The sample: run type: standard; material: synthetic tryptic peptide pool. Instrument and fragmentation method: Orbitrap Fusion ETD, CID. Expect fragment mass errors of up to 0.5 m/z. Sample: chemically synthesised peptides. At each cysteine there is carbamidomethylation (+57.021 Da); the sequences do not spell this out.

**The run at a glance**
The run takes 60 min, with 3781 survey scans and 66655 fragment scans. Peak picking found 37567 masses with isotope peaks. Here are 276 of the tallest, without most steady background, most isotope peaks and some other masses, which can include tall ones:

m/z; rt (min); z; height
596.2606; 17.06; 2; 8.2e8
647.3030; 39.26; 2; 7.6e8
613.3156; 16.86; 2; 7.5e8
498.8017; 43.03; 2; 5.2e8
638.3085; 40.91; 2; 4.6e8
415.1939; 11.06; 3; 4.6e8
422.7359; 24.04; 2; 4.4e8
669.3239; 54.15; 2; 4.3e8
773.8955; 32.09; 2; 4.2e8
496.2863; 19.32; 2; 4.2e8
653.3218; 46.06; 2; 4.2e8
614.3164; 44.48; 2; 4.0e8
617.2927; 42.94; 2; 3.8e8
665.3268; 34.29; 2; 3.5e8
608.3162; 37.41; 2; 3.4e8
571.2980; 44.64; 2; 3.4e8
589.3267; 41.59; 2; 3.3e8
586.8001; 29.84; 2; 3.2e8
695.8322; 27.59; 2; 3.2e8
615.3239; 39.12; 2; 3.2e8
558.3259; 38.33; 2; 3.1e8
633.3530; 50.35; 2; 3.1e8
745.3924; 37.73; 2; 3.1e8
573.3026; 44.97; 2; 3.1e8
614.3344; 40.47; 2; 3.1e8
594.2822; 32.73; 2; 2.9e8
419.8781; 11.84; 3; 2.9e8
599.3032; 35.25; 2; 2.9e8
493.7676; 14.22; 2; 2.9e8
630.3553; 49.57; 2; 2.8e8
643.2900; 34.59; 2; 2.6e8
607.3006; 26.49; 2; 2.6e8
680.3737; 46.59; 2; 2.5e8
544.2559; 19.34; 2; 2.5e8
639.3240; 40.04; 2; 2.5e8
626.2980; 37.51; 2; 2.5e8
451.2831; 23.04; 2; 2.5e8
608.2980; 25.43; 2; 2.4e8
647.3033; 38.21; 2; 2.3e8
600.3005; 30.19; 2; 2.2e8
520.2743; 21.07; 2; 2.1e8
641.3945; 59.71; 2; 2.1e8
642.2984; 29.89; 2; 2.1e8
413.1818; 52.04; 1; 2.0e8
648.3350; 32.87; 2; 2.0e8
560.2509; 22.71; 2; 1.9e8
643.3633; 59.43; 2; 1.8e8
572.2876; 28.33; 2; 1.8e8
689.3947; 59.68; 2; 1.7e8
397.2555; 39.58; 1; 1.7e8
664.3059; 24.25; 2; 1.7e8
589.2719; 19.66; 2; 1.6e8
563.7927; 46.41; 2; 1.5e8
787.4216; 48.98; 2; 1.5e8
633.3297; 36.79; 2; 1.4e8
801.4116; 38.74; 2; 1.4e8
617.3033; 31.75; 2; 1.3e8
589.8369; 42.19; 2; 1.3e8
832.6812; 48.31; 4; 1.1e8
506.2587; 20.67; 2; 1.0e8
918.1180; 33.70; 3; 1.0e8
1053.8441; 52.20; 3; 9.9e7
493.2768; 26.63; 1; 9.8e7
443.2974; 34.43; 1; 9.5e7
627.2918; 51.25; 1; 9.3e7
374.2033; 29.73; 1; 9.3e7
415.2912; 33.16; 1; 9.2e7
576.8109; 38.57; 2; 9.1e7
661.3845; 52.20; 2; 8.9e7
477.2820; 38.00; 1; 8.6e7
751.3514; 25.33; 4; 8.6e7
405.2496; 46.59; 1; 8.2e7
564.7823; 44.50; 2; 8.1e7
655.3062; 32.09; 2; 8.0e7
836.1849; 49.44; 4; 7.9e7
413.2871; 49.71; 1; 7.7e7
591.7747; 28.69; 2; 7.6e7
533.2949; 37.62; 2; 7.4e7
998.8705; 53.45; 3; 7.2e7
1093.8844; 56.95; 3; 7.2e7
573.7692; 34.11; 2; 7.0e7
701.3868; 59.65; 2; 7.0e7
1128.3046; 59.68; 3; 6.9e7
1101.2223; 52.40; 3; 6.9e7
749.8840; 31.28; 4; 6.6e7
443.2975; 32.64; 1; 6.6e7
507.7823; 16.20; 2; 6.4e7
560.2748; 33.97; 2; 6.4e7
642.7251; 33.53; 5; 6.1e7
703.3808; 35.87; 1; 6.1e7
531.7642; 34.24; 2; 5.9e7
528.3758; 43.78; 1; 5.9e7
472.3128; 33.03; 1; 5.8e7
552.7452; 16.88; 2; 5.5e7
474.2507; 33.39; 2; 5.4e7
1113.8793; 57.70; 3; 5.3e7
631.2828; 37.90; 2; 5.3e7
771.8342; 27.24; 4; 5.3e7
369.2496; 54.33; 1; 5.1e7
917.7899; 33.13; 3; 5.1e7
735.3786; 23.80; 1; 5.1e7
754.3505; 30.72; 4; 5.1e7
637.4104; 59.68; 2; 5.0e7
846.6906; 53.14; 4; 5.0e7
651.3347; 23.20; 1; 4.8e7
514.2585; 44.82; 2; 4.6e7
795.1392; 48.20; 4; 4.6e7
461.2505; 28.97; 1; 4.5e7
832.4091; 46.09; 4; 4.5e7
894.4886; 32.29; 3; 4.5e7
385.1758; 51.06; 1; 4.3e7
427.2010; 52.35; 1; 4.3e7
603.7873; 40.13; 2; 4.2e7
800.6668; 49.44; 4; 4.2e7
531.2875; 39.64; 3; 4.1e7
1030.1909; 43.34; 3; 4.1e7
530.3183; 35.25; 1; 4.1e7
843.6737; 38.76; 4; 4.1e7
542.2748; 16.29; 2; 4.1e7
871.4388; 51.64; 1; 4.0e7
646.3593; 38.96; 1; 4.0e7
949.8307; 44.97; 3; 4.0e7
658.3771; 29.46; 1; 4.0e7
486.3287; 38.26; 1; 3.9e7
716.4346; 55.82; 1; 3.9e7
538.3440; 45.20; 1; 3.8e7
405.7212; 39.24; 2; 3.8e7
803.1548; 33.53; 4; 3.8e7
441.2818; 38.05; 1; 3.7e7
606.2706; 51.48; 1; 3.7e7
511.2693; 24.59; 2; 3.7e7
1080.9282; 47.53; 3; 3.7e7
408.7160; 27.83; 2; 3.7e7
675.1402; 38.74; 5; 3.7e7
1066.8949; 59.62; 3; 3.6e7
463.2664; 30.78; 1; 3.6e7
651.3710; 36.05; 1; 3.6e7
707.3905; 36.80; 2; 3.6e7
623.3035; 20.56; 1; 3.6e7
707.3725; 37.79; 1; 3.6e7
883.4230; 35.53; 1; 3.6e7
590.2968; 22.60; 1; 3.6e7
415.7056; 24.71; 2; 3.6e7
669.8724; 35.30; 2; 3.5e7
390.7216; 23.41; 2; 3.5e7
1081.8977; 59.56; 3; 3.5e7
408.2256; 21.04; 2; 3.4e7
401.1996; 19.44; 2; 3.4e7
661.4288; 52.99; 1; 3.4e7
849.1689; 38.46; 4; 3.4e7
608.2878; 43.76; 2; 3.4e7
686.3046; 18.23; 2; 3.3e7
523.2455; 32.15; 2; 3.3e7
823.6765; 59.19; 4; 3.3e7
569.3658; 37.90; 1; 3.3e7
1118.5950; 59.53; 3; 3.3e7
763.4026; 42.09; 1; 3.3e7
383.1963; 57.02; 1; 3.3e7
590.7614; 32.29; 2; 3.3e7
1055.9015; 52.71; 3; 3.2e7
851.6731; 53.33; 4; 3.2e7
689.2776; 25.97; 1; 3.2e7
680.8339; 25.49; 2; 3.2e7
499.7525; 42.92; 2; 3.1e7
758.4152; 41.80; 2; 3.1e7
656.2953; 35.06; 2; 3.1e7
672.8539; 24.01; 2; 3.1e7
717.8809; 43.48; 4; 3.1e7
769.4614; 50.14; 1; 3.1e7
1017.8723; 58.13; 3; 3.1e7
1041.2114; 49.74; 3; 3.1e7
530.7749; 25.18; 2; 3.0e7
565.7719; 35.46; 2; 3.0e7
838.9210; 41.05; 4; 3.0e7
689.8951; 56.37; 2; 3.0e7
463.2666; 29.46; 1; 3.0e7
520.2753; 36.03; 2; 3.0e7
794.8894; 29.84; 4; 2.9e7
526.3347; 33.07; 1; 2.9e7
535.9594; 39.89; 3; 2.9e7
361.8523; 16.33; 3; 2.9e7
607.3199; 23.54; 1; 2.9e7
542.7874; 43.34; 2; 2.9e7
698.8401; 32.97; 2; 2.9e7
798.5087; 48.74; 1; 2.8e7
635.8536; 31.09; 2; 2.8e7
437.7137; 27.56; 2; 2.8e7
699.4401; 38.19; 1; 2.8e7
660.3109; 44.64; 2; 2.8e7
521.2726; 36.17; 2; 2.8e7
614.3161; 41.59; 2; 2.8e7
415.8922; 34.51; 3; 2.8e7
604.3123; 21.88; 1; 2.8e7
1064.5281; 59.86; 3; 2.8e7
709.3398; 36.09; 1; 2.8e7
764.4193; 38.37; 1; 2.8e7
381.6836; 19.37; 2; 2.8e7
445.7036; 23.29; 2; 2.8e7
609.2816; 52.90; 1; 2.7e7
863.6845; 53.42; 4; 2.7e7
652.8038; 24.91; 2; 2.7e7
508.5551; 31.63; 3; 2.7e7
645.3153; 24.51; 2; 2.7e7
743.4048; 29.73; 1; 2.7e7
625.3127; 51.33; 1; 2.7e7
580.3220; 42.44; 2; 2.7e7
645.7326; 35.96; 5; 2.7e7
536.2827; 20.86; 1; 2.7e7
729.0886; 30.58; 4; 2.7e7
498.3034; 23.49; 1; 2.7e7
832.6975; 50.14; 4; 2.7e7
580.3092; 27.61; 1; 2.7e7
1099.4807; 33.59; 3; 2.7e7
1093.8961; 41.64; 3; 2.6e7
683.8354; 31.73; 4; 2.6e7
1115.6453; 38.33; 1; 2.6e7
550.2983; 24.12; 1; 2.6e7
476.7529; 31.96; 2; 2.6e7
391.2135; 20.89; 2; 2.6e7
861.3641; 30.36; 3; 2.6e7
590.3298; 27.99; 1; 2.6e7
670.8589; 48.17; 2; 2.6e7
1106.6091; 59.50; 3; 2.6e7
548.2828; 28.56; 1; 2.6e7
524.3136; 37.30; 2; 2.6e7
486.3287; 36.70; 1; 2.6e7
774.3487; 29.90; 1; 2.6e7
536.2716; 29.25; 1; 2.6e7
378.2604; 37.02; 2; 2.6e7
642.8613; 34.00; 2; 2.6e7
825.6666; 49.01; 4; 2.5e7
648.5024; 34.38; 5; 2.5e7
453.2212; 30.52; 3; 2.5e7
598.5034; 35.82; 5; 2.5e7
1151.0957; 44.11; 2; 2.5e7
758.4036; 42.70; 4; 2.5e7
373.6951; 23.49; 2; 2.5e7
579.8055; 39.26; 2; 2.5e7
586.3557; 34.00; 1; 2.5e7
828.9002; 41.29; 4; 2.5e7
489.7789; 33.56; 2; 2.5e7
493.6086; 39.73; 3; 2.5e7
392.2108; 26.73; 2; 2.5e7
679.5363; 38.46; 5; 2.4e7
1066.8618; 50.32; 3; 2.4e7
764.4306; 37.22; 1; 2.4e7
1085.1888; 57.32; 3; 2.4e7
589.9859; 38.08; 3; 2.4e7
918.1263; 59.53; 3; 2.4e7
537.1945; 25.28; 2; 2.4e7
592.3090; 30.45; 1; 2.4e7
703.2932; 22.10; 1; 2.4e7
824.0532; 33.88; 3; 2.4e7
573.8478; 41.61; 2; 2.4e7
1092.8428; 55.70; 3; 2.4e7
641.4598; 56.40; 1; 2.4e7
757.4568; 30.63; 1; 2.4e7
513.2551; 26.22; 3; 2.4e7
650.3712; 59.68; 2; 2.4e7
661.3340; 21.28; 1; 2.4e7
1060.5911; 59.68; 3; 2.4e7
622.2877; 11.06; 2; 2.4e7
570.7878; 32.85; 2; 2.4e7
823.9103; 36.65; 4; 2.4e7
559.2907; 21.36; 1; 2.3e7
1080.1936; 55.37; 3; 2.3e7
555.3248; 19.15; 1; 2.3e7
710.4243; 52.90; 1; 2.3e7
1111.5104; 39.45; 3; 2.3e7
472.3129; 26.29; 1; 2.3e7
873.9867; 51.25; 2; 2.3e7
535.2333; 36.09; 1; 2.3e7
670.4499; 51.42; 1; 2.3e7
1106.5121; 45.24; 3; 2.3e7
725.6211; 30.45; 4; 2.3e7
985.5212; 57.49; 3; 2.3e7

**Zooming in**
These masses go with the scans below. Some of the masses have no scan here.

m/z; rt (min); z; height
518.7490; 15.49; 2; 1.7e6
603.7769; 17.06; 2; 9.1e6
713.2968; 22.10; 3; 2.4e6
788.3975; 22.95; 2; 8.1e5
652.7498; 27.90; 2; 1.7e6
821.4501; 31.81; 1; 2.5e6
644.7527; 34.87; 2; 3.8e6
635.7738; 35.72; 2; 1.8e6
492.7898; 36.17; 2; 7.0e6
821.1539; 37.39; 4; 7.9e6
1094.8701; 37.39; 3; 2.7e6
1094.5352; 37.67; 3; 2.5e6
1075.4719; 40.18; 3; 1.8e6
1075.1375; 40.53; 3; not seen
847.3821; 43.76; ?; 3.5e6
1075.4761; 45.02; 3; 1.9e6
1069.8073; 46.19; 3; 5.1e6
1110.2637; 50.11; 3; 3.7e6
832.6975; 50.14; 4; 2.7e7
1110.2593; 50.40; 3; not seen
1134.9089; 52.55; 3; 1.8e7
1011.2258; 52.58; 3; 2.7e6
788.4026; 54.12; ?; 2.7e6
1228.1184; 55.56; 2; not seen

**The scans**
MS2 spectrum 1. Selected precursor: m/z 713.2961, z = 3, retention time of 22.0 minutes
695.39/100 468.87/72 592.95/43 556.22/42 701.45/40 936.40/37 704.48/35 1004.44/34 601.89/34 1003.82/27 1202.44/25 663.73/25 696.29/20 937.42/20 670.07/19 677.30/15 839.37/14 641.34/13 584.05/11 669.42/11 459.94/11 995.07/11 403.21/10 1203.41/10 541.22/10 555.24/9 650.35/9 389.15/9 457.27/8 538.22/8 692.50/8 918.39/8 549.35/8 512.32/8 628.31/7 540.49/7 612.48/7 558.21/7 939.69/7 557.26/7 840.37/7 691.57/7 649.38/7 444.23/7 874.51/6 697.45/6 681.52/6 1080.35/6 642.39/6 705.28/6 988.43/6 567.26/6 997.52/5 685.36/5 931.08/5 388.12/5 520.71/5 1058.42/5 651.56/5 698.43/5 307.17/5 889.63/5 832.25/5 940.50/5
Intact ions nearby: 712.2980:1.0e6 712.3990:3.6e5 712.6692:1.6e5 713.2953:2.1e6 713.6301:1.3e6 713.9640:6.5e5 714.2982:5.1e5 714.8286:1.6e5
Peaks accounted for: 468.87 is y8++; 512.32 is y9++; 541.22 is y10++; 555.24 is y16+++; 558.21 is b12++; 592.95 is b13-H2O++; 601.89 is b13++; 641.34 is b14-H2O++; 650.35 is b14++; 839.37 is y7; 840.37 is y7 isotope; 889.63 is y17++; 918.39 is y8-H2O; 936.40 is y8; 937.42 is y8 isotope; 995.07 is b20-H2O++; 997.52 is y19++; 1003.82 is b20++; 1058.42 is b11; 1080.35 is y10; 1202.44 is b13; 1203.41 is b13 isotope
Peptide: GSDTDSEHSAAGSPPCHSPEL [almost certain, 99%]

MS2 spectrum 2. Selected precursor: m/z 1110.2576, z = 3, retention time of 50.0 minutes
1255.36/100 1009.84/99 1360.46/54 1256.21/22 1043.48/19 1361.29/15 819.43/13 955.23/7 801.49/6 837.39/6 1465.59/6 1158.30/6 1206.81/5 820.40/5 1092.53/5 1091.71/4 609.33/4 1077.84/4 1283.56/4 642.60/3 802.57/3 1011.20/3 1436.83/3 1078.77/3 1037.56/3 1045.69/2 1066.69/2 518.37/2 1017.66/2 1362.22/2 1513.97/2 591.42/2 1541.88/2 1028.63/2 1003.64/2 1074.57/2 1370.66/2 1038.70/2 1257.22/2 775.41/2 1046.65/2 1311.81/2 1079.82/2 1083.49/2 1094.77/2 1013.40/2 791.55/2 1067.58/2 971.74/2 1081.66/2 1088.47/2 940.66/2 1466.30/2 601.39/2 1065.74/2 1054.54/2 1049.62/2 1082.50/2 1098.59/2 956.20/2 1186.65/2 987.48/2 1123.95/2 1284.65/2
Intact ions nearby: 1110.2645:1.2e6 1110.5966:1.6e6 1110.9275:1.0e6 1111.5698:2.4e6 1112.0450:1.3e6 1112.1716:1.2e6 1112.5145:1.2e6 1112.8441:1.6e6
Peaks accounted for: 591.42 is b6-H2O; 609.33 is b6; 801.49 is b8-H2O; 802.57 is b8-H2O isotope; 819.43 is b8; 820.40 is b8 isotope; 955.23 is y15++; 1009.84 is y26+++; 1043.48 is y27+++; 1092.53 is b11-H2O; 1158.30 is y19++; 1206.81 is y20++; 1255.36 is y21++; 1360.46 is y23++; 1465.59 is y25++; 1513.97 is y26++
Peptide: AETPPLPIPPPPPDIQPLERYWAAHQQLR as its M+1 isotope [highly likely, 85%]

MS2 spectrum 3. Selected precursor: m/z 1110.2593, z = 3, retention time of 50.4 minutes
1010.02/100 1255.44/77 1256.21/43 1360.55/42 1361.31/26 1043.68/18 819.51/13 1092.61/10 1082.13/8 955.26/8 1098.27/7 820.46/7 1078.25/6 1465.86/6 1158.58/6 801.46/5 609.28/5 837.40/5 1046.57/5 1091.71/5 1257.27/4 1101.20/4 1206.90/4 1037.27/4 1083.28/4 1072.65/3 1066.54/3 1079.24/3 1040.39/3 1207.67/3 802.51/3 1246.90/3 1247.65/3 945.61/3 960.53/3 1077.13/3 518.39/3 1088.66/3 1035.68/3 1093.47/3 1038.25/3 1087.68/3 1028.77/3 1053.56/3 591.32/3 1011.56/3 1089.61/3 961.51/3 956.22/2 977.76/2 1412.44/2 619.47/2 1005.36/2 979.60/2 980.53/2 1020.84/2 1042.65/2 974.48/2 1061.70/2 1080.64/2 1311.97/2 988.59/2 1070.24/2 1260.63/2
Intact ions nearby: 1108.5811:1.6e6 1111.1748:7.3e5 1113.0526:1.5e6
Peaks accounted for: 591.32 is b6-H2O; 609.28 is b6; 801.46 is b8-H2O; 802.51 is b8-H2O isotope; 819.51 is b8; 820.46 is b8 isotope; 1010.02 is y26+++; 1043.68 is y27+++; 1061.70 is y17++; 1092.61 is b11-H2O; 1093.47 is b11-H2O isotope; 1158.58 is y19++; 1255.44 is y21++; 1360.55 is y23++; 1465.86 is y25++
Peptide: AETPPLPIPPPPPDIQPLERYWAAHQ[+0.9840]QLR [less likely, 20%] or AETPPLPIPPPPPDIQPLERYWAAHQQ[+0.9840]LR [less likely, 20%] or AETPPLPIPPPPPDIQ[+0.9840]PLERYWAAHQQLR [less likely, 15%] or AETPPLPIPPPPPDIQPLER[+0.9840]YWAAHQQLR [less likely, 15%]

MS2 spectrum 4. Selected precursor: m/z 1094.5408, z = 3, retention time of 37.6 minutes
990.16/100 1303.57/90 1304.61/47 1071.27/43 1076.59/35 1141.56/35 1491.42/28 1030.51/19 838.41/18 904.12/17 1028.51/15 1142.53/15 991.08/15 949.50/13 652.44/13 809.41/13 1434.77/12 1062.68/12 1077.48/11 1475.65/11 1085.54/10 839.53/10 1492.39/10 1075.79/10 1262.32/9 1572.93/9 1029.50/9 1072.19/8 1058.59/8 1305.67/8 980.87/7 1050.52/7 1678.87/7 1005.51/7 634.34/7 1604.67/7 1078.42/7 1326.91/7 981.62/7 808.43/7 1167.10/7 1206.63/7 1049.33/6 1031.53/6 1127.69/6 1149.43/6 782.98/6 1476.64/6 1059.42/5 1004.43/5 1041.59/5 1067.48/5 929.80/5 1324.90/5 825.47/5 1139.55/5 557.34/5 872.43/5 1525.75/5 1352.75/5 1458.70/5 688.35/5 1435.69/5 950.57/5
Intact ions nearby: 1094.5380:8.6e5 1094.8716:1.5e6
Peaks accounted for: 634.34 is y6; 652.44 is y13++; 782.98 is b13++; 872.43 is b7; 904.12 is b15++; 949.50 is y9; 950.57 is y9 isotope; 990.16 is b17++; 1028.51 is b8; 1029.50 is b8 isotope; 1071.27 is y21++; 1127.69 is y22++; 1141.56 is b9; 1142.53 is b9 isotope; 1149.43 is y11; 1167.10 is b21++; 1206.63 is y12; 1262.32 is y24++; 1303.57 is y13; 1304.61 is y13 isotope; 1326.91 is y25++; 1434.77 is y27++; 1475.65 is y15; 1476.64 is y15 isotope; 1491.42 is y28++; 1572.93 is y29++; 1604.67 is y16
Peptide: HYLSEELRLPPQTLEGDPGAEGEEGTTTVR [almost certain, 99%]

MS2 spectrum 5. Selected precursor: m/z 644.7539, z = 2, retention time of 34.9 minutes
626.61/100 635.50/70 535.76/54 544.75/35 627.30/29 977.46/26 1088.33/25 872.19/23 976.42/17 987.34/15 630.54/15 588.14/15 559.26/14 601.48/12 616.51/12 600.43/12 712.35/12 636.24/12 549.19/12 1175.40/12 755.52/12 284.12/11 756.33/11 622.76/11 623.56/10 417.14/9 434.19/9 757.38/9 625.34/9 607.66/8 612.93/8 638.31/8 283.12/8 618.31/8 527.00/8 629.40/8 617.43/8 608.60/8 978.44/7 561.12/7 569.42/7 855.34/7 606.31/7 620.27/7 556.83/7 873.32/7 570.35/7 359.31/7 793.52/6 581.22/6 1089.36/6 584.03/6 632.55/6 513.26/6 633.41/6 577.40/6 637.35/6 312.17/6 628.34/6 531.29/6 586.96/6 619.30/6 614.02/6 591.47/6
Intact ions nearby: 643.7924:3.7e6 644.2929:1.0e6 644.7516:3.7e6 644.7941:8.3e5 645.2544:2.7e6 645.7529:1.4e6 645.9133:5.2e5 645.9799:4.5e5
Peaks accounted for: 284.12 is b3-H2O; 417.14 is b4; 434.19 is y3; 531.29 is y4-H2O; 535.76 is y8-H2O++; 544.75 is y8++; 549.19 is y4; 559.26 is b5-H2O; 588.14 is y9++; 635.50 is parent-H2O++; 712.35 is y5; 855.34 is b7; 872.19 is y6; 873.32 is y6 isotope; 987.34 is y7; 1088.33 is y8; 1089.36 is y8 isotope; 1175.40 is y9
Peptide: ISTDCYDMFH [almost certain, 99%]

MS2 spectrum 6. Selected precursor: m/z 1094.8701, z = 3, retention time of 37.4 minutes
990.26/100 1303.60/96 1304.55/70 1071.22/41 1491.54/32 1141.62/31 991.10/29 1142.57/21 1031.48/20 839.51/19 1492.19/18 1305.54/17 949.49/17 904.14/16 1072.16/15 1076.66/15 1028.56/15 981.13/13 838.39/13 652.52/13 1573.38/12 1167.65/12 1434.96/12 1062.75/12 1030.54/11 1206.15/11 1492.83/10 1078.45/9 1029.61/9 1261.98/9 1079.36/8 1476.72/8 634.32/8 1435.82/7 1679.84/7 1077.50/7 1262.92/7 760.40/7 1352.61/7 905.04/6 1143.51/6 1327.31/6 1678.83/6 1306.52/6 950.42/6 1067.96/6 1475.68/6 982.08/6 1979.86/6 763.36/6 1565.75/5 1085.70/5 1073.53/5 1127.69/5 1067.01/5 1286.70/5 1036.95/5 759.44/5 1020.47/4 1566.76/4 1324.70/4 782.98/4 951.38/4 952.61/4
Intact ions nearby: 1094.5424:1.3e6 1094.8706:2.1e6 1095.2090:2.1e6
Peaks accounted for: 634.32 is y6; 652.52 is y13++; 759.44 is b6; 763.36 is y7; 782.98 is b13++; 839.51 is b14++; 904.14 is b15++; 949.49 is y9; 950.42 is y9 isotope; 981.13 is b17-H2O++; 990.26 is b17++; 1028.56 is b8; 1029.61 is b8 isotope; 1067.01 is b19++; 1071.22 is y21++; 1078.45 is y10; 1079.36 is y10 isotope; 1127.69 is y22++; 1141.62 is b9; 1142.57 is b9 isotope; 1261.98 is y24++; 1286.70 is y13-NH3; 1303.60 is y13; 1304.55 is y13 isotope; 1324.70 is b24++; 1434.96 is y27++; 1475.68 is y15; 1491.54 is y28++
Peptide: HYLSEELRLPPQTLEGDPGAEGEEGTTTVR as its M+1 isotope [highly likely, 90%]

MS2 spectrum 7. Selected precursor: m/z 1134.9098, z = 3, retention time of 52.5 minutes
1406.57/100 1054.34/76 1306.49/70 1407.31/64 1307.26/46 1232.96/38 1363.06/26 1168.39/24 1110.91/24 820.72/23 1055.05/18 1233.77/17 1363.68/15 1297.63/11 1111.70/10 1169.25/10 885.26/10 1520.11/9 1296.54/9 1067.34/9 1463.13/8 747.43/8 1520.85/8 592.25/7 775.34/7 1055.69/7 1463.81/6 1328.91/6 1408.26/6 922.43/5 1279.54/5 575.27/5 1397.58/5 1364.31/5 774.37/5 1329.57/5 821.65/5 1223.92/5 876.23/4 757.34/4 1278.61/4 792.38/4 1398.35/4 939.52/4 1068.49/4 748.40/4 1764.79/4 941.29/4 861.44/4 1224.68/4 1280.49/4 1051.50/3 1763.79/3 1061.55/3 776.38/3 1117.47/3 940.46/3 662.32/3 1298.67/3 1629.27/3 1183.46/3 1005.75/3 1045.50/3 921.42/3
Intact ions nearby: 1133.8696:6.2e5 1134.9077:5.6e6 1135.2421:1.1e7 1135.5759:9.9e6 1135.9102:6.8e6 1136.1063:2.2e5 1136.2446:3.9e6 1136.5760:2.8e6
Peaks accounted for: 592.25 is b5; 662.32 is b6-NH3; 747.43 is y7; 748.40 is y7 isotope; 774.37 is b7-H2O; 775.34 is b7-NH3; 776.38 is b7-NH3 isotope; 792.38 is b7; 820.72 is y15++; 861.44 is y8; 885.26 is y16++; 921.42 is b8-H2O; 939.52 is b8; 1005.75 is y18++; 1051.50 is b9-NH3; 1054.34 is y19++; 1067.34 is y28+++; 1110.91 is y20++; 1168.39 is y21++; 1183.46 is b10; 1232.96 is y22++; 1278.61 is b11-H2O; 1279.54 is b11-NH3; 1280.49 is b11-NH3 isotope; 1296.54 is b11; 1297.63 is y23-NH3++ or y23-H2O++; 1306.49 is y23++; 1328.91 is b23++; 1363.06 is y24++; 1406.57 is y25++; 1463.13 is y26++; 1520.11 is y27++; 1763.79 is b15; 1764.79 is b15 isotope
Peptide: GFCNISLFEDLPLQEPQSPQKLNPGFDLAK [almost certain, 99%]

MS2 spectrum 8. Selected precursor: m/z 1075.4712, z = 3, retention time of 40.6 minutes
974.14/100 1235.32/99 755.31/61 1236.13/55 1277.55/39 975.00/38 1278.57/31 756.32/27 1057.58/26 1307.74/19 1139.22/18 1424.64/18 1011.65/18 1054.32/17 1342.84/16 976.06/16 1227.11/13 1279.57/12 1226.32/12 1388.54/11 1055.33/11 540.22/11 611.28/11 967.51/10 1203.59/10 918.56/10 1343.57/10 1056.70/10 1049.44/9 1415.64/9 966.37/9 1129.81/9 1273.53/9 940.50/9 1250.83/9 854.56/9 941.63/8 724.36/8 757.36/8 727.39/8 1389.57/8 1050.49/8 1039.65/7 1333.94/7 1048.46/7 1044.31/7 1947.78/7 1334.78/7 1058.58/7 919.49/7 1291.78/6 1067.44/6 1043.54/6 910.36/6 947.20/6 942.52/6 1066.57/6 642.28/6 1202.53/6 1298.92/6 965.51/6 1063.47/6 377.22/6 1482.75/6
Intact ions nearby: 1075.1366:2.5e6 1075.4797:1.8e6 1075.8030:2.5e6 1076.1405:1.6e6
Peaks accounted for: 377.22 is y3; 540.22 is y4; 611.28 is y5; 642.28 is b6; 724.36 is y6; 727.39 is a7; 755.31 is b7; 756.32 is b7 isotope; 854.56 is b16++; 918.56 is b17++; 940.50 is y8; 966.37 is b9; 974.14 is y17++; 1011.65 is b19++; 1049.44 is b10-H2O; 1067.44 is b10; 1129.81 is y20++; 1202.53 is y10; 1235.32 is y22++; 1250.83 is b23++; 1273.53 is y11; 1277.55 is b12; 1278.57 is b12 isotope; 1291.78 is y23++; 1342.84 is b25++; 1388.54 is y12; 1389.57 is y12 isotope
Peptide: MHMGGQIPNTPLPEGFQDAM[+15.9949]DSELAYDDK as its M+1 isotope [more likely than not, 65%] or MHMGGQIPNTPLPEGFQ[+0.9840]DAM[+15.9949]DSELAYDDK [less likely, 20%]

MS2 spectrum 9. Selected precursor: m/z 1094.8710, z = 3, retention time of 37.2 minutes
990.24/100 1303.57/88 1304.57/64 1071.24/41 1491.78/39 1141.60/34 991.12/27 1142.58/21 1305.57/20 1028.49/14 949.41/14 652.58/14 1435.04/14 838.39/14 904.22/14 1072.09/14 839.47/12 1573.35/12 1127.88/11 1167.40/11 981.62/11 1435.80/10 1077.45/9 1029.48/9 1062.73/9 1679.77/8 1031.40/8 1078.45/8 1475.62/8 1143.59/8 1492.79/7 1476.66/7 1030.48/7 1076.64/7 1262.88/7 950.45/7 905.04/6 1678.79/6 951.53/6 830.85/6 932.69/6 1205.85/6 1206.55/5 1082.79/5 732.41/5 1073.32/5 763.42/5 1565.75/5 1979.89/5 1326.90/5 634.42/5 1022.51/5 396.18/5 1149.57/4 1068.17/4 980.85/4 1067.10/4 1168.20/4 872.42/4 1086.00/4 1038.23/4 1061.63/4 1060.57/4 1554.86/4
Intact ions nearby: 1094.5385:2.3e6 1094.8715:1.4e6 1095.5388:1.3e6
Peaks accounted for: 396.18 is b3-H2O; 634.42 is y6; 652.58 is y13++; 732.41 is b12++; 763.42 is y7; 872.42 is b7; 904.22 is b15++; 932.69 is b16++; 949.41 is y9; 950.45 is y9 isotope; 990.24 is b17++; 1022.51 is y20++; 1028.49 is b8; 1029.48 is b8 isotope; 1060.57 is y10-H2O; 1067.10 is b19++; 1071.24 is y21++; 1127.88 is y22++; 1141.60 is b9; 1142.58 is b9 isotope; 1149.57 is y11; 1167.40 is b21++; 1205.85 is y23++; 1206.55 is y12; 1303.57 is y13; 1304.57 is y13 isotope; 1326.90 is y25++; 1435.04 is y27++; 1475.62 is y15; 1476.66 is y15 isotope
Peptide: HYLSEELRLPPQTLEGDPGAEGEEGTTTVR as its M+1 isotope [more likely than not, 70%] or HYLSEELRLPPQ[+0.9840]TLEGDPGAEGEEGTTTVR [less likely, 15%]

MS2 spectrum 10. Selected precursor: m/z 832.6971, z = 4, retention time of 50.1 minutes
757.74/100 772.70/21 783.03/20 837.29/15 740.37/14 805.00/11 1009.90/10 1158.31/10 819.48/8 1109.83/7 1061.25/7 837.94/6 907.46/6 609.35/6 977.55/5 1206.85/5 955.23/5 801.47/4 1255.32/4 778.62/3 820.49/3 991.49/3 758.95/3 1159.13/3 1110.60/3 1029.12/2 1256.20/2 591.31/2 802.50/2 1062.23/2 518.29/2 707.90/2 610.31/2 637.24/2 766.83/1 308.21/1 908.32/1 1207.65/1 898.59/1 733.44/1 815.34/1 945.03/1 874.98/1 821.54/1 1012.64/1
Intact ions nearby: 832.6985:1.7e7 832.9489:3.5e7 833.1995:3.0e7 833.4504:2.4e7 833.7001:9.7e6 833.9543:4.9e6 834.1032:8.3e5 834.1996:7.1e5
Peaks accounted for: 591.31 is b6-H2O; 609.35 is b6; 610.31 is b6 isotope; 740.37 is y18+++; 757.74 is b15-H2O++; 772.70 is y19+++; 801.47 is b8-H2O; 802.50 is b8-H2O isotope; 805.00 is y20+++; 819.48 is b8; 820.49 is b8 isotope; 837.29 is y21+++; 907.46 is y23+++; 955.23 is y15++; 977.55 is y25+++; 1009.90 is y26+++; 1061.25 is y17++; 1109.83 is y18++; 1158.31 is y19++; 1206.85 is y20++; 1255.32 is y21++
Peptide: AETPPLPIPPPPPDIQPLERYWAAHQQLR [highly likely, 90%]

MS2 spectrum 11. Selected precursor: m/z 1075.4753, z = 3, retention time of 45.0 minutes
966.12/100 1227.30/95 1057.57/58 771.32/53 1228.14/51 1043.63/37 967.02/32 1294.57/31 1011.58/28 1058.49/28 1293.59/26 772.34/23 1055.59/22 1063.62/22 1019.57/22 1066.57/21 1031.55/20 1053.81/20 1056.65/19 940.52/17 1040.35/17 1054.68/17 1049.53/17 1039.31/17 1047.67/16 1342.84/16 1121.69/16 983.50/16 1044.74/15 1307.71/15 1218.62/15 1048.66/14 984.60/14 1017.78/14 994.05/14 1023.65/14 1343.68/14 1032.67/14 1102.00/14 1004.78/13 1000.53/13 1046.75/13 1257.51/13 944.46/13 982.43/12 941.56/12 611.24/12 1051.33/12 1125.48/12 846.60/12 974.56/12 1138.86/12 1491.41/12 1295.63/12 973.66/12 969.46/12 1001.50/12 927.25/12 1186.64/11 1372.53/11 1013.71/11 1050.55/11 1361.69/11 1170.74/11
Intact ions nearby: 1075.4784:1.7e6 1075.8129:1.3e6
Peaks accounted for: 611.24 is y5; 771.32 is b7; 772.34 is b7 isotope; 940.52 is y8; 941.56 is y8 isotope; 966.12 is y17++; 982.43 is b9; 1019.57 is b19++; 1055.59 is y9; 1066.57 is b10-NH3; 1121.69 is y20++; 1186.64 is y10; 1227.30 is y22++; 1257.51 is y11; 1293.59 is b12; 1342.84 is b25++; 1372.53 is y12
Peptide: M[+15.9949]HMGGQIPNTPLPEGFQDAMDSELAYDDK as its M+1 isotope [highly likely, 85%]

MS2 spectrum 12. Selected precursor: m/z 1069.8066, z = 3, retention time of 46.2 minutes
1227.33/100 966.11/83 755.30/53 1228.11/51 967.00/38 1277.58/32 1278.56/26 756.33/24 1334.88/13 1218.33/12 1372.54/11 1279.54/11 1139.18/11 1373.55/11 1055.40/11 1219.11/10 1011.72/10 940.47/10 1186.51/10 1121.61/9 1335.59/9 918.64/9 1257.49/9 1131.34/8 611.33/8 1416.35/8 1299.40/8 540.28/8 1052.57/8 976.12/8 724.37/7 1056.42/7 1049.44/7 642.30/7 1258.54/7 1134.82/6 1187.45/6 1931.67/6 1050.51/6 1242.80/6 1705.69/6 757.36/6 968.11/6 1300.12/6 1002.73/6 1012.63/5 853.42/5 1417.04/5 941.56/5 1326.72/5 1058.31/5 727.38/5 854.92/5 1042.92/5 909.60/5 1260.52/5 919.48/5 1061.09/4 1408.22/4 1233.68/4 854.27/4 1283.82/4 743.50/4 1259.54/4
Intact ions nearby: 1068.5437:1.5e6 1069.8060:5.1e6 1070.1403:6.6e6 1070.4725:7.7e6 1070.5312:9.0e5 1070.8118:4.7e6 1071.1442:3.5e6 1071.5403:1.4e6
Peaks accounted for: 540.28 is y4; 611.33 is y5; 642.30 is b6; 724.37 is y6; 727.38 is a7; 743.50 is b14-H2O++; 755.30 is b7; 756.33 is b7 isotope; 853.42 is y7; 909.60 is b17-H2O++; 918.64 is b17++; 940.47 is y8; 941.56 is y8 isotope; 966.11 is y17++; 976.12 is b18++; 1011.72 is b19++; 1049.44 is b10-H2O; 1055.40 is y9; 1056.42 is y9 isotope; 1121.61 is y20++; 1186.51 is y10; 1187.45 is y10 isotope; 1218.33 is y22-H2O++ or y22-NH3++; 1227.33 is y22++; 1233.68 is b23-H2O++; 1242.80 is b23++; 1257.49 is y11; 1258.54 is y11 isotope; 1260.52 is b12-NH3; 1277.58 is b12; 1278.56 is b12 isotope; 1283.82 is y23++; 1334.88 is b25++; 1372.54 is y12; 1373.55 is y12 isotope; 1416.35 is b26++
Peptide: MHMGGQIPNTPLPEGFQDAMDSELAYDDK [almost certain, 99%]

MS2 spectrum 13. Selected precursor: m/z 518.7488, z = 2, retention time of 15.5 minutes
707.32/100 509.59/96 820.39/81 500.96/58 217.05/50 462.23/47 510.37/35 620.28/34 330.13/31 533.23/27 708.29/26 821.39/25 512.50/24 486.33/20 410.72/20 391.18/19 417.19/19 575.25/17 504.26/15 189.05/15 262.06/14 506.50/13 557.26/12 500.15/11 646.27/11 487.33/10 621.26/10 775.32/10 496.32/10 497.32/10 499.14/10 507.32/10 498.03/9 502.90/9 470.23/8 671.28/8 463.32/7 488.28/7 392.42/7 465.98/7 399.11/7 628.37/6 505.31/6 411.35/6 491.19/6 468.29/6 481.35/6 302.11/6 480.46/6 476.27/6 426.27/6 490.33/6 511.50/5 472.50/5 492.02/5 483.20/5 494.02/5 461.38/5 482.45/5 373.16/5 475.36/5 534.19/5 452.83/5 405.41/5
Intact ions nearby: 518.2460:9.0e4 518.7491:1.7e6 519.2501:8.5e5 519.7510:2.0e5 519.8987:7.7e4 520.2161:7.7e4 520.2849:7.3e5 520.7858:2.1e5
Peaks accounted for: 189.05 is a2; 217.05 is b2; 262.06 is y2; 302.11 is a3; 330.13 is b3; 373.16 is y3-H2O; 391.18 is y3; 399.11 is b4-H2O; 410.72 is y8++; 417.19 is b4; 462.23 is y4; 463.32 is y4 isotope; 475.36 is y9++; 504.26 is b5; 505.31 is b5 isotope; 509.59 is parent-H2O++; 533.23 is y5; 534.19 is y5 isotope; 557.26 is b6-H2O; 575.25 is b6; 620.28 is y6; 621.26 is y6 isotope; 646.27 is b7; 707.32 is y7; 708.29 is y7 isotope; 775.32 is b8; 820.39 is y8; 821.39 is y8 isotope
Peptide: SEISSAAESR [almost certain, 99%]

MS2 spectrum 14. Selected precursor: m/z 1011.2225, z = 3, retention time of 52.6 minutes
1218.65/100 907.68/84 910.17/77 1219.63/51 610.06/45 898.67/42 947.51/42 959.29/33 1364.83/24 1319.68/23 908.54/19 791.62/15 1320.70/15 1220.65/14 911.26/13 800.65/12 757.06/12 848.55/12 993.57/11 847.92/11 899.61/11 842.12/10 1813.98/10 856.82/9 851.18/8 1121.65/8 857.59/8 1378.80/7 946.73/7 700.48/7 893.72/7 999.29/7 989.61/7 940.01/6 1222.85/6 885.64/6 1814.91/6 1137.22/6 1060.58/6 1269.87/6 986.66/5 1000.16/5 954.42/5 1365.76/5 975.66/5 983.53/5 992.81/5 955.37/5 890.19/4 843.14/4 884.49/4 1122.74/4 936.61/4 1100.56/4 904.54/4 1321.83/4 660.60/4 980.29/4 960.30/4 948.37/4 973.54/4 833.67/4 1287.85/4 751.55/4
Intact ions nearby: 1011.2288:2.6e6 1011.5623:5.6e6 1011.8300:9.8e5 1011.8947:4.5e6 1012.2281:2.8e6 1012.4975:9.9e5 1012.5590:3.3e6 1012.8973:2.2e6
Peaks accounted for: 610.06 is y12++; 700.48 is b13++; 757.06 is b14++; 791.62 is b15-H2O++; 800.65 is b15++; 847.92 is b16-H2O++; 856.82 is b16++; 884.49 is b8; 898.67 is b17-H2O++; 907.68 is b17++; 947.51 is b18-H2O++ or b18-NH3++; 1100.56 is b10; 1121.65 is y11; 1122.74 is y11 isotope; 1218.65 is y12; 1219.63 is y12 isotope; 1269.87 is b25++; 1319.68 is y13; 1320.70 is y13 isotope; 1813.98 is b17; 1814.91 is b17 isotope
Peptide: PVLQVHPLESPAMISLTPPTTATGVFSLK [highly likely, 90%]

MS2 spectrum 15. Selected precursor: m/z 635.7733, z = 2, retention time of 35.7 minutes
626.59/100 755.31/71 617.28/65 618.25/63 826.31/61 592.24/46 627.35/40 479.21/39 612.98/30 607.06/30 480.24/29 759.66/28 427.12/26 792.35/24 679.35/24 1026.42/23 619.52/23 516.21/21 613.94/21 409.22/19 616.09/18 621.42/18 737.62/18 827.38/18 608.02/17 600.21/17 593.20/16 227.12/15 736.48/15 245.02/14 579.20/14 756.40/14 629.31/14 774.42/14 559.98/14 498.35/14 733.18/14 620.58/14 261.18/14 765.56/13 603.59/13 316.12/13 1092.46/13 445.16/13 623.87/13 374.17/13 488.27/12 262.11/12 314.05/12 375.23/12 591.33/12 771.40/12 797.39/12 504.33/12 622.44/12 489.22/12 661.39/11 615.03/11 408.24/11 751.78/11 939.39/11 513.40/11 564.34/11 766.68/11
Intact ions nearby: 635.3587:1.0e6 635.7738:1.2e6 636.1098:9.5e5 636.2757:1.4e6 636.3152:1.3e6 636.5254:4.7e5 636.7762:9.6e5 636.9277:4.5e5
Peaks accounted for: 227.12 is b2-H2O; 245.02 is b2; 314.05 is b3-H2O; 316.12 is y2; 427.12 is b4-H2O; 445.16 is b4; 479.21 is y3; 516.21 is b5; 592.24 is y4; 593.20 is y4 isotope; 626.59 is parent-H2O++; 679.35 is b6; 755.31 is y5; 756.40 is y5 isotope; 774.42 is b7-H2O; 792.35 is b7; 826.31 is y6; 827.38 is y6 isotope; 939.39 is y7; 1026.42 is y8; 1092.46 is b9
Peptide: DESLAYIYHC [almost certain, 99%]

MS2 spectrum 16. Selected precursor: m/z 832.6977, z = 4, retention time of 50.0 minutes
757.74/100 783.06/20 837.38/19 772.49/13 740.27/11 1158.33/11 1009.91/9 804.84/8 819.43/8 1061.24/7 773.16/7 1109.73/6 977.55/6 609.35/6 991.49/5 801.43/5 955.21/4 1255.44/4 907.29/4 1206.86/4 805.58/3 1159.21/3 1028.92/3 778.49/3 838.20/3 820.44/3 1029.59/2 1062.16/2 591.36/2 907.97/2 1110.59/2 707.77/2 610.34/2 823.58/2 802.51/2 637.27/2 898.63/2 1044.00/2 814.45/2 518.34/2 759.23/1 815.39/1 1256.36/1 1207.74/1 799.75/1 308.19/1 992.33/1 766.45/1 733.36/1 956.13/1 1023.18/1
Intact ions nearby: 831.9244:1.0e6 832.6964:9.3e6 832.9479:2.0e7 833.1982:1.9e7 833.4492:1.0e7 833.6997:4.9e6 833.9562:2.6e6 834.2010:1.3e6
The same precursor as scan 10 and at about the same time. Recurring here: scan 10's y19+++, y20++, y20+++, y21++, y21+++, y23+++, y25+++ and y26+++.
Peaks accounted for: 591.36 is b6-H2O; 609.35 is b6; 610.34 is b6 isotope; 740.27 is y18+++; 757.74 is b15-H2O++; 772.49 is y19+++; 801.43 is b8-H2O; 802.51 is b8-H2O isotope; 804.84 is y20+++; 805.58 is y7-H2O; 819.43 is b8; 820.44 is b8 isotope; 837.38 is y21+++; 907.29 is y23+++; 955.21 is y15++; 977.55 is y25+++; 1009.91 is y26+++; 1061.24 is y17++; 1109.73 is y18++; 1158.33 is y19++; 1206.86 is y20++; 1255.44 is y21++
Peptide: AETPPLPIPPPPPDIQPLERYWAAHQQLR [highly likely, 90%]

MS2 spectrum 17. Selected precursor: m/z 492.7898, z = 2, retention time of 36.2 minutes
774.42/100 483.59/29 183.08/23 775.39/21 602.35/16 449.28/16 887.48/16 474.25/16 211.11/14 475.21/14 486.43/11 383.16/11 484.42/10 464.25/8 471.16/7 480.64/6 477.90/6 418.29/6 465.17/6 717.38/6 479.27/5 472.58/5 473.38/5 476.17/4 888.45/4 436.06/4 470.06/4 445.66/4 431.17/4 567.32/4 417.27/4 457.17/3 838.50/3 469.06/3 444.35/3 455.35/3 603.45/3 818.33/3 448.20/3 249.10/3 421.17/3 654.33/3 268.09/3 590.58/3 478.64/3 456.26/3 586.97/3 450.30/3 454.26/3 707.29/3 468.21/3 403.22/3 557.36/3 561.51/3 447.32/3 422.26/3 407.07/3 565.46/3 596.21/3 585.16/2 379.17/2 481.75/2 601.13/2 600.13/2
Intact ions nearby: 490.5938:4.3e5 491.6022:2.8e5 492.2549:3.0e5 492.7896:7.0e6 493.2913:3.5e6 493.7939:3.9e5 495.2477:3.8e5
Peaks accounted for: 183.08 is a2; 211.11 is b2; 268.09 is b3; 383.16 is b4; 418.29 is y4; 468.21 is a5; 483.59 is parent-H2O++; 567.32 is b6; 602.35 is y6; 603.45 is y6 isotope; 654.33 is b7; 717.38 is y7; 774.42 is y8; 775.39 is y8 isotope; 838.50 is b9; 887.48 is y9; 888.45 is y9 isotope
Peptide: PLGDIASLAK [almost certain, 99%]

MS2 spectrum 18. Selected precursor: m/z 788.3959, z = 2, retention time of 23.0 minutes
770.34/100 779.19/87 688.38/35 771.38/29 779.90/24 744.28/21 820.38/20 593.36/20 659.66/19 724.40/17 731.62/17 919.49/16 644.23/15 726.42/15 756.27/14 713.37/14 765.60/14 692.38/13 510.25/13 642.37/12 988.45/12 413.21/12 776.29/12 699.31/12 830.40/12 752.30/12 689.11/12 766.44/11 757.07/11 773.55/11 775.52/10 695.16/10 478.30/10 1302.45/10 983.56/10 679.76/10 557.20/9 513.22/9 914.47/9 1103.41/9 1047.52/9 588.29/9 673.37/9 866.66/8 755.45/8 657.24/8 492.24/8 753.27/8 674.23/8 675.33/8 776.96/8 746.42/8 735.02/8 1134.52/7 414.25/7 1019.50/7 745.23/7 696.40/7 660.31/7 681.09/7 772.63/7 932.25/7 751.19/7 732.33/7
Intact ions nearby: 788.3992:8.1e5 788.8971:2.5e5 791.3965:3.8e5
Peaks accounted for: 478.30 is y4; 593.36 is y5; 657.24 is b7; 660.31 is y12++; 688.38 is y13++; 692.38 is y6; 732.33 is y14++; 756.27 is b8; 779.19 is parent-H2O++; 820.38 is y7; 919.49 is y8; 983.56 is b10; 1047.52 is y9; 1134.52 is y10
Peptide: LSGPSSQVQVDTTEK [almost certain, 99%]

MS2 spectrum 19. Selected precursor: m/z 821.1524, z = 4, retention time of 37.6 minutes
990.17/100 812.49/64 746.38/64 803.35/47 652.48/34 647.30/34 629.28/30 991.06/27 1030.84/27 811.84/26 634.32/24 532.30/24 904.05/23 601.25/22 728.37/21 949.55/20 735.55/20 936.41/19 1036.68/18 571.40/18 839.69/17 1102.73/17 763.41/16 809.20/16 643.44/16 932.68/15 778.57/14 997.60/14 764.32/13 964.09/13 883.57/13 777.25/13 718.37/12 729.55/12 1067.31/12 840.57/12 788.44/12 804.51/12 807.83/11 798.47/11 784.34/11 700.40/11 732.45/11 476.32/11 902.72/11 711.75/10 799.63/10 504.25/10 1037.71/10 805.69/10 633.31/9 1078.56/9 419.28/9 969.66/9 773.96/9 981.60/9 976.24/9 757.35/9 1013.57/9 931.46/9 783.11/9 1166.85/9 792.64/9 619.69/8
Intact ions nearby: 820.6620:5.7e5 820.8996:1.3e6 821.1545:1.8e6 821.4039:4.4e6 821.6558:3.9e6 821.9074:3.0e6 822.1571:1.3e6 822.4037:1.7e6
Same neutral mass as scan 4, at another charge and at about the same time. Recurring here: scan 4's b13++, b15++, b17++, y6, y9 and y13++.
Peaks accounted for: 476.32 is y4; 571.40 is b9++; 634.32 is y6; 652.48 is y13++; 732.45 is b12++; 746.38 is y7-NH3; 763.41 is y7; 783.11 is b13++; 803.35 is y16++; 839.69 is b14++; 904.05 is b15++; 931.46 is y9-H2O; 932.68 is b16++; 949.55 is y9; 990.17 is b17++; 1067.31 is b19++; 1078.56 is y10; 1102.73 is b20++
Peptide: HYLSEELRLPPQTLEGDPGAEGEEGTTTVR [almost certain, 99%]

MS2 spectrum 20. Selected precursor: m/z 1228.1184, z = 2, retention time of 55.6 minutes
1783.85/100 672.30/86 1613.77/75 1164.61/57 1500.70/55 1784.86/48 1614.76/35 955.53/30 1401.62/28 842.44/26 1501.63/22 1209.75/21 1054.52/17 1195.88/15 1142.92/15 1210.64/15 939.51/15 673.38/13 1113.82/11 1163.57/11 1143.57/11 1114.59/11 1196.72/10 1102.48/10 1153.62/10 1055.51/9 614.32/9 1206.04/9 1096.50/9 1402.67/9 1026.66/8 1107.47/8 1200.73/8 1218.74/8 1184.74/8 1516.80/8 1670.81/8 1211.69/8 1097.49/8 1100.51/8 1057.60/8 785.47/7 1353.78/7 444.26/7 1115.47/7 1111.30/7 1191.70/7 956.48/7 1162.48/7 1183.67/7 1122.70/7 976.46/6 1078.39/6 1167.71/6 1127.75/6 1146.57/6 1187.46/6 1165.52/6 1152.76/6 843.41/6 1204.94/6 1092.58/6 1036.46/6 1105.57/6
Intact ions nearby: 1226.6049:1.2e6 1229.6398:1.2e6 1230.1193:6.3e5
Peaks accounted for: 672.30 is y7; 673.38 is y7 isotope; 785.47 is y8; 842.44 is y9; 843.41 is y9 isotope; 939.51 is b10; 955.53 is y10; 956.48 is y10 isotope; 1036.46 is y11-H2O; 1054.52 is y11; 1055.51 is y11 isotope; 1102.48 is b11; 1107.47 is y22++; 1167.71 is y12; 1183.67 is y24-H2O++; 1353.78 is y14; 1401.62 is b14; 1402.67 is b14 isotope; 1500.70 is b15; 1501.63 is b15 isotope; 1516.80 is y15; 1613.77 is b16; 1614.76 is b16 isotope; 1670.81 is b17; 1783.85 is b18; 1784.86 is b18 isotope
Peptide: ALGHGAFGEVYEGLVIGLPGDSSPL [highly likely, 90%]

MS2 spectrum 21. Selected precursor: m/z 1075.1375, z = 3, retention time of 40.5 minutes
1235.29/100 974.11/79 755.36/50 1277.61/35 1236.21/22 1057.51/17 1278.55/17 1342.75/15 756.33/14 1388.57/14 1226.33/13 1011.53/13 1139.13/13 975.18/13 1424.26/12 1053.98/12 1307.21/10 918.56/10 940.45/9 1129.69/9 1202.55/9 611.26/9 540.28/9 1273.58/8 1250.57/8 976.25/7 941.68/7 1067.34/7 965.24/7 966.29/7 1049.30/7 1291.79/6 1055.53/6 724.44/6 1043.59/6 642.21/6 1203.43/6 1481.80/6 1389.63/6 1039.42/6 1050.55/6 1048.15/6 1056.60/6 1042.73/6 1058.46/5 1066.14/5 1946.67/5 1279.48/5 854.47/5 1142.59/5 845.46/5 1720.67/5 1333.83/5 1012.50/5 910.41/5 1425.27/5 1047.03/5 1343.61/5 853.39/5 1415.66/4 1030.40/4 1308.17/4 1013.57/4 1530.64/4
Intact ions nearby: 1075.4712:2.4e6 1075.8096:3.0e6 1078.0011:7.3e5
Against scan 12, the neutral mass is about 15.99 Da heavier. Shared peaks include that scan's b17++, b19++, y4, y5, y6, y7, y8 and y9. Shifted by that mass, divided by the ion's charge: that scan's b23++ to 1250.57, b25++ to 1342.75, b26++ to 1424.26, y10 to 1202.55, y11 to 1273.58.
Peaks accounted for: 540.28 is y4; 611.26 is y5; 642.21 is b6; 724.44 is y6; 755.36 is b7; 756.33 is b7 isotope; 845.46 is b16-H2O++; 853.39 is y7; 854.47 is b16++; 918.56 is b17++; 940.45 is y8; 974.11 is y17++; 1011.53 is b19++; 1030.40 is y18++; 1055.53 is y9; 1129.69 is y20++; 1142.59 is b21++; 1202.55 is y10; 1203.43 is y10 isotope; 1226.33 is y22-H2O++; 1235.29 is y22++; 1250.57 is b23++; 1273.58 is y11; 1277.61 is b12; 1278.55 is b12 isotope; 1291.79 is y23++; 1307.21 is b24++; 1342.75 is b25++; 1388.57 is y12; 1389.63 is y12 isotope; 1424.26 is b26++; 1481.80 is b27++; 1720.67 is y15
Peptide: MHMGGQIPNTPLPEGFQDAM[+15.9949]DSELAYDDK [almost certain, 99%]

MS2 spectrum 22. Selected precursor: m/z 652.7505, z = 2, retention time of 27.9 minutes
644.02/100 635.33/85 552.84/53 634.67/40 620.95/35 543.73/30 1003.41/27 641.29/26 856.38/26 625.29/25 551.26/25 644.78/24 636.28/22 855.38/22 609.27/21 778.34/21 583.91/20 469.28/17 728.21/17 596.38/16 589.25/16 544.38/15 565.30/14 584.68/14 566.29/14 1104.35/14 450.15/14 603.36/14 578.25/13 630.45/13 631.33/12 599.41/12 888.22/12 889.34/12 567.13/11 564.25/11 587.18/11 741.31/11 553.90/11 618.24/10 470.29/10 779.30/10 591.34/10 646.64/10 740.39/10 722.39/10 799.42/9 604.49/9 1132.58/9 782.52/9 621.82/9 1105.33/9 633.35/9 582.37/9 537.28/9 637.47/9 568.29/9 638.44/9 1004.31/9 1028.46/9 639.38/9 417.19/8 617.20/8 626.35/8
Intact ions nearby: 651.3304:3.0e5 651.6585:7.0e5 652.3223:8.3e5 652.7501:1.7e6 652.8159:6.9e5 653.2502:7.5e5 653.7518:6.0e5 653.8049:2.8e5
Relative to scan 5, this peptide measures about 15.99 Da heavier. Recurring here: that scan's b4 and b7. Moved by the same mass: that scan's y3 to 450.15, y4 to 565.30, y5 to 728.21, y6 to 888.22, y7 to 1003.41.
Peaks accounted for: 417.19 is b4; 450.15 is y3; 543.73 is y8-H2O++; 552.84 is y8++; 565.30 is y4; 596.38 is y9++; 644.02 is parent-H2O++; 722.39 is b6-H2O; 728.21 is y5; 740.39 is b6; 855.38 is b7; 888.22 is y6; 1003.41 is y7; 1004.31 is y7 isotope; 1104.35 is y8; 1105.33 is y8 isotope
Peptide: ISTDCYDM[+15.9949]FH [almost certain, 99%]

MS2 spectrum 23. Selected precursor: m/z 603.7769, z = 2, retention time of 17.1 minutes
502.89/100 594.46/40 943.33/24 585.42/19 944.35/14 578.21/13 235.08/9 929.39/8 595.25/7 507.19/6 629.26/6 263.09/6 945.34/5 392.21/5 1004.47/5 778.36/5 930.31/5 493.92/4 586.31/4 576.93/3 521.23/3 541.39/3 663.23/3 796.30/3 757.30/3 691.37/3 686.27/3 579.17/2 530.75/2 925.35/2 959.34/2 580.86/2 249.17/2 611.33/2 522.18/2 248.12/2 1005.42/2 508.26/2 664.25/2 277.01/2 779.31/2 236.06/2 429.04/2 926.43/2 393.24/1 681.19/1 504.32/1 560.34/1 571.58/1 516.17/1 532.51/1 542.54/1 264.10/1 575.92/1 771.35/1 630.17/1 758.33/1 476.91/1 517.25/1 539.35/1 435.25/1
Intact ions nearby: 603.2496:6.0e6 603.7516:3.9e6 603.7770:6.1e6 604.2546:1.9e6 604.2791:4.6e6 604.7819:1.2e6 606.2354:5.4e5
Peaks accounted for: 248.12 is y2; 502.89 is y10++; 521.23 is y5; 578.21 is y6; 579.17 is y6 isotope; 594.46 is parent-H2O++; 611.33 is b6-H2O; 629.26 is b6; 630.17 is b6 isotope; 686.27 is b7; 691.37 is y7; 778.36 is y8; 779.31 is y8 isotope; 959.34 is b10; 1004.47 is y10; 1005.42 is y10 isotope
Peptide: SDPESLGGTDTK [almost certain, 99%]

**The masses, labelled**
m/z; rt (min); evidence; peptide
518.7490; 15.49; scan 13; SEISSAAESR
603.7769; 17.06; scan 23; SDPESLGGTDTK
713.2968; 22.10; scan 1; GSDTDSEHSAAGSPPCHSPEL
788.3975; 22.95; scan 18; LSGPSSQVQVDTTEK
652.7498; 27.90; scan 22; ISTDCYDM[+15.9949]FH
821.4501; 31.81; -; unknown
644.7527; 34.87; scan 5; ISTDCYDMFH
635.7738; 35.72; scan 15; DESLAYIYHC
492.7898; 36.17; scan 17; PLGDIASLAK
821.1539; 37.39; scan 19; HYLSEELRLPPQTLEGDPGAEGEEGTTTVR
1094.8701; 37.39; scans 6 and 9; HYLSEELRLPPQTLEGDPGAEGEEGTTTVR as its M+1 isotope
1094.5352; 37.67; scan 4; HYLSEELRLPPQTLEGDPGAEGEEGTTTVR
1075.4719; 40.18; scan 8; MHMGGQIPNTPLPEGFQDAM[+15.9949]DSELAYDDK as its M+1 isotope (uncertain)
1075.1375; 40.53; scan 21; MHMGGQIPNTPLPEGFQDAM[+15.9949]DSELAYDDK
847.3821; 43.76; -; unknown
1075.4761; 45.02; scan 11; M[+15.9949]HMGGQIPNTPLPEGFQDAMDSELAYDDK as its M+1 isotope
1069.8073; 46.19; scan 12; MHMGGQIPNTPLPEGFQDAMDSELAYDDK
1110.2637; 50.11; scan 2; AETPPLPIPPPPPDIQPLERYWAAHQQLR as its M+1 isotope
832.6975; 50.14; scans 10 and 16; AETPPLPIPPPPPDIQPLERYWAAHQQLR
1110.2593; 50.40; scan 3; AETPPLPIPPPPPDIQPLERYWAAHQ[+0.9840]QLR (only a guess)
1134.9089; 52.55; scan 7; GFCNISLFEDLPLQEPQSPQKLNPGFDLAK
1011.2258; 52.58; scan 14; PVLQVHPLESPAMISLTPPTTATGVFSLK
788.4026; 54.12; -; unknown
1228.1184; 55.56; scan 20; ALGHGAFGEVYEGLVIGLPGDSSPL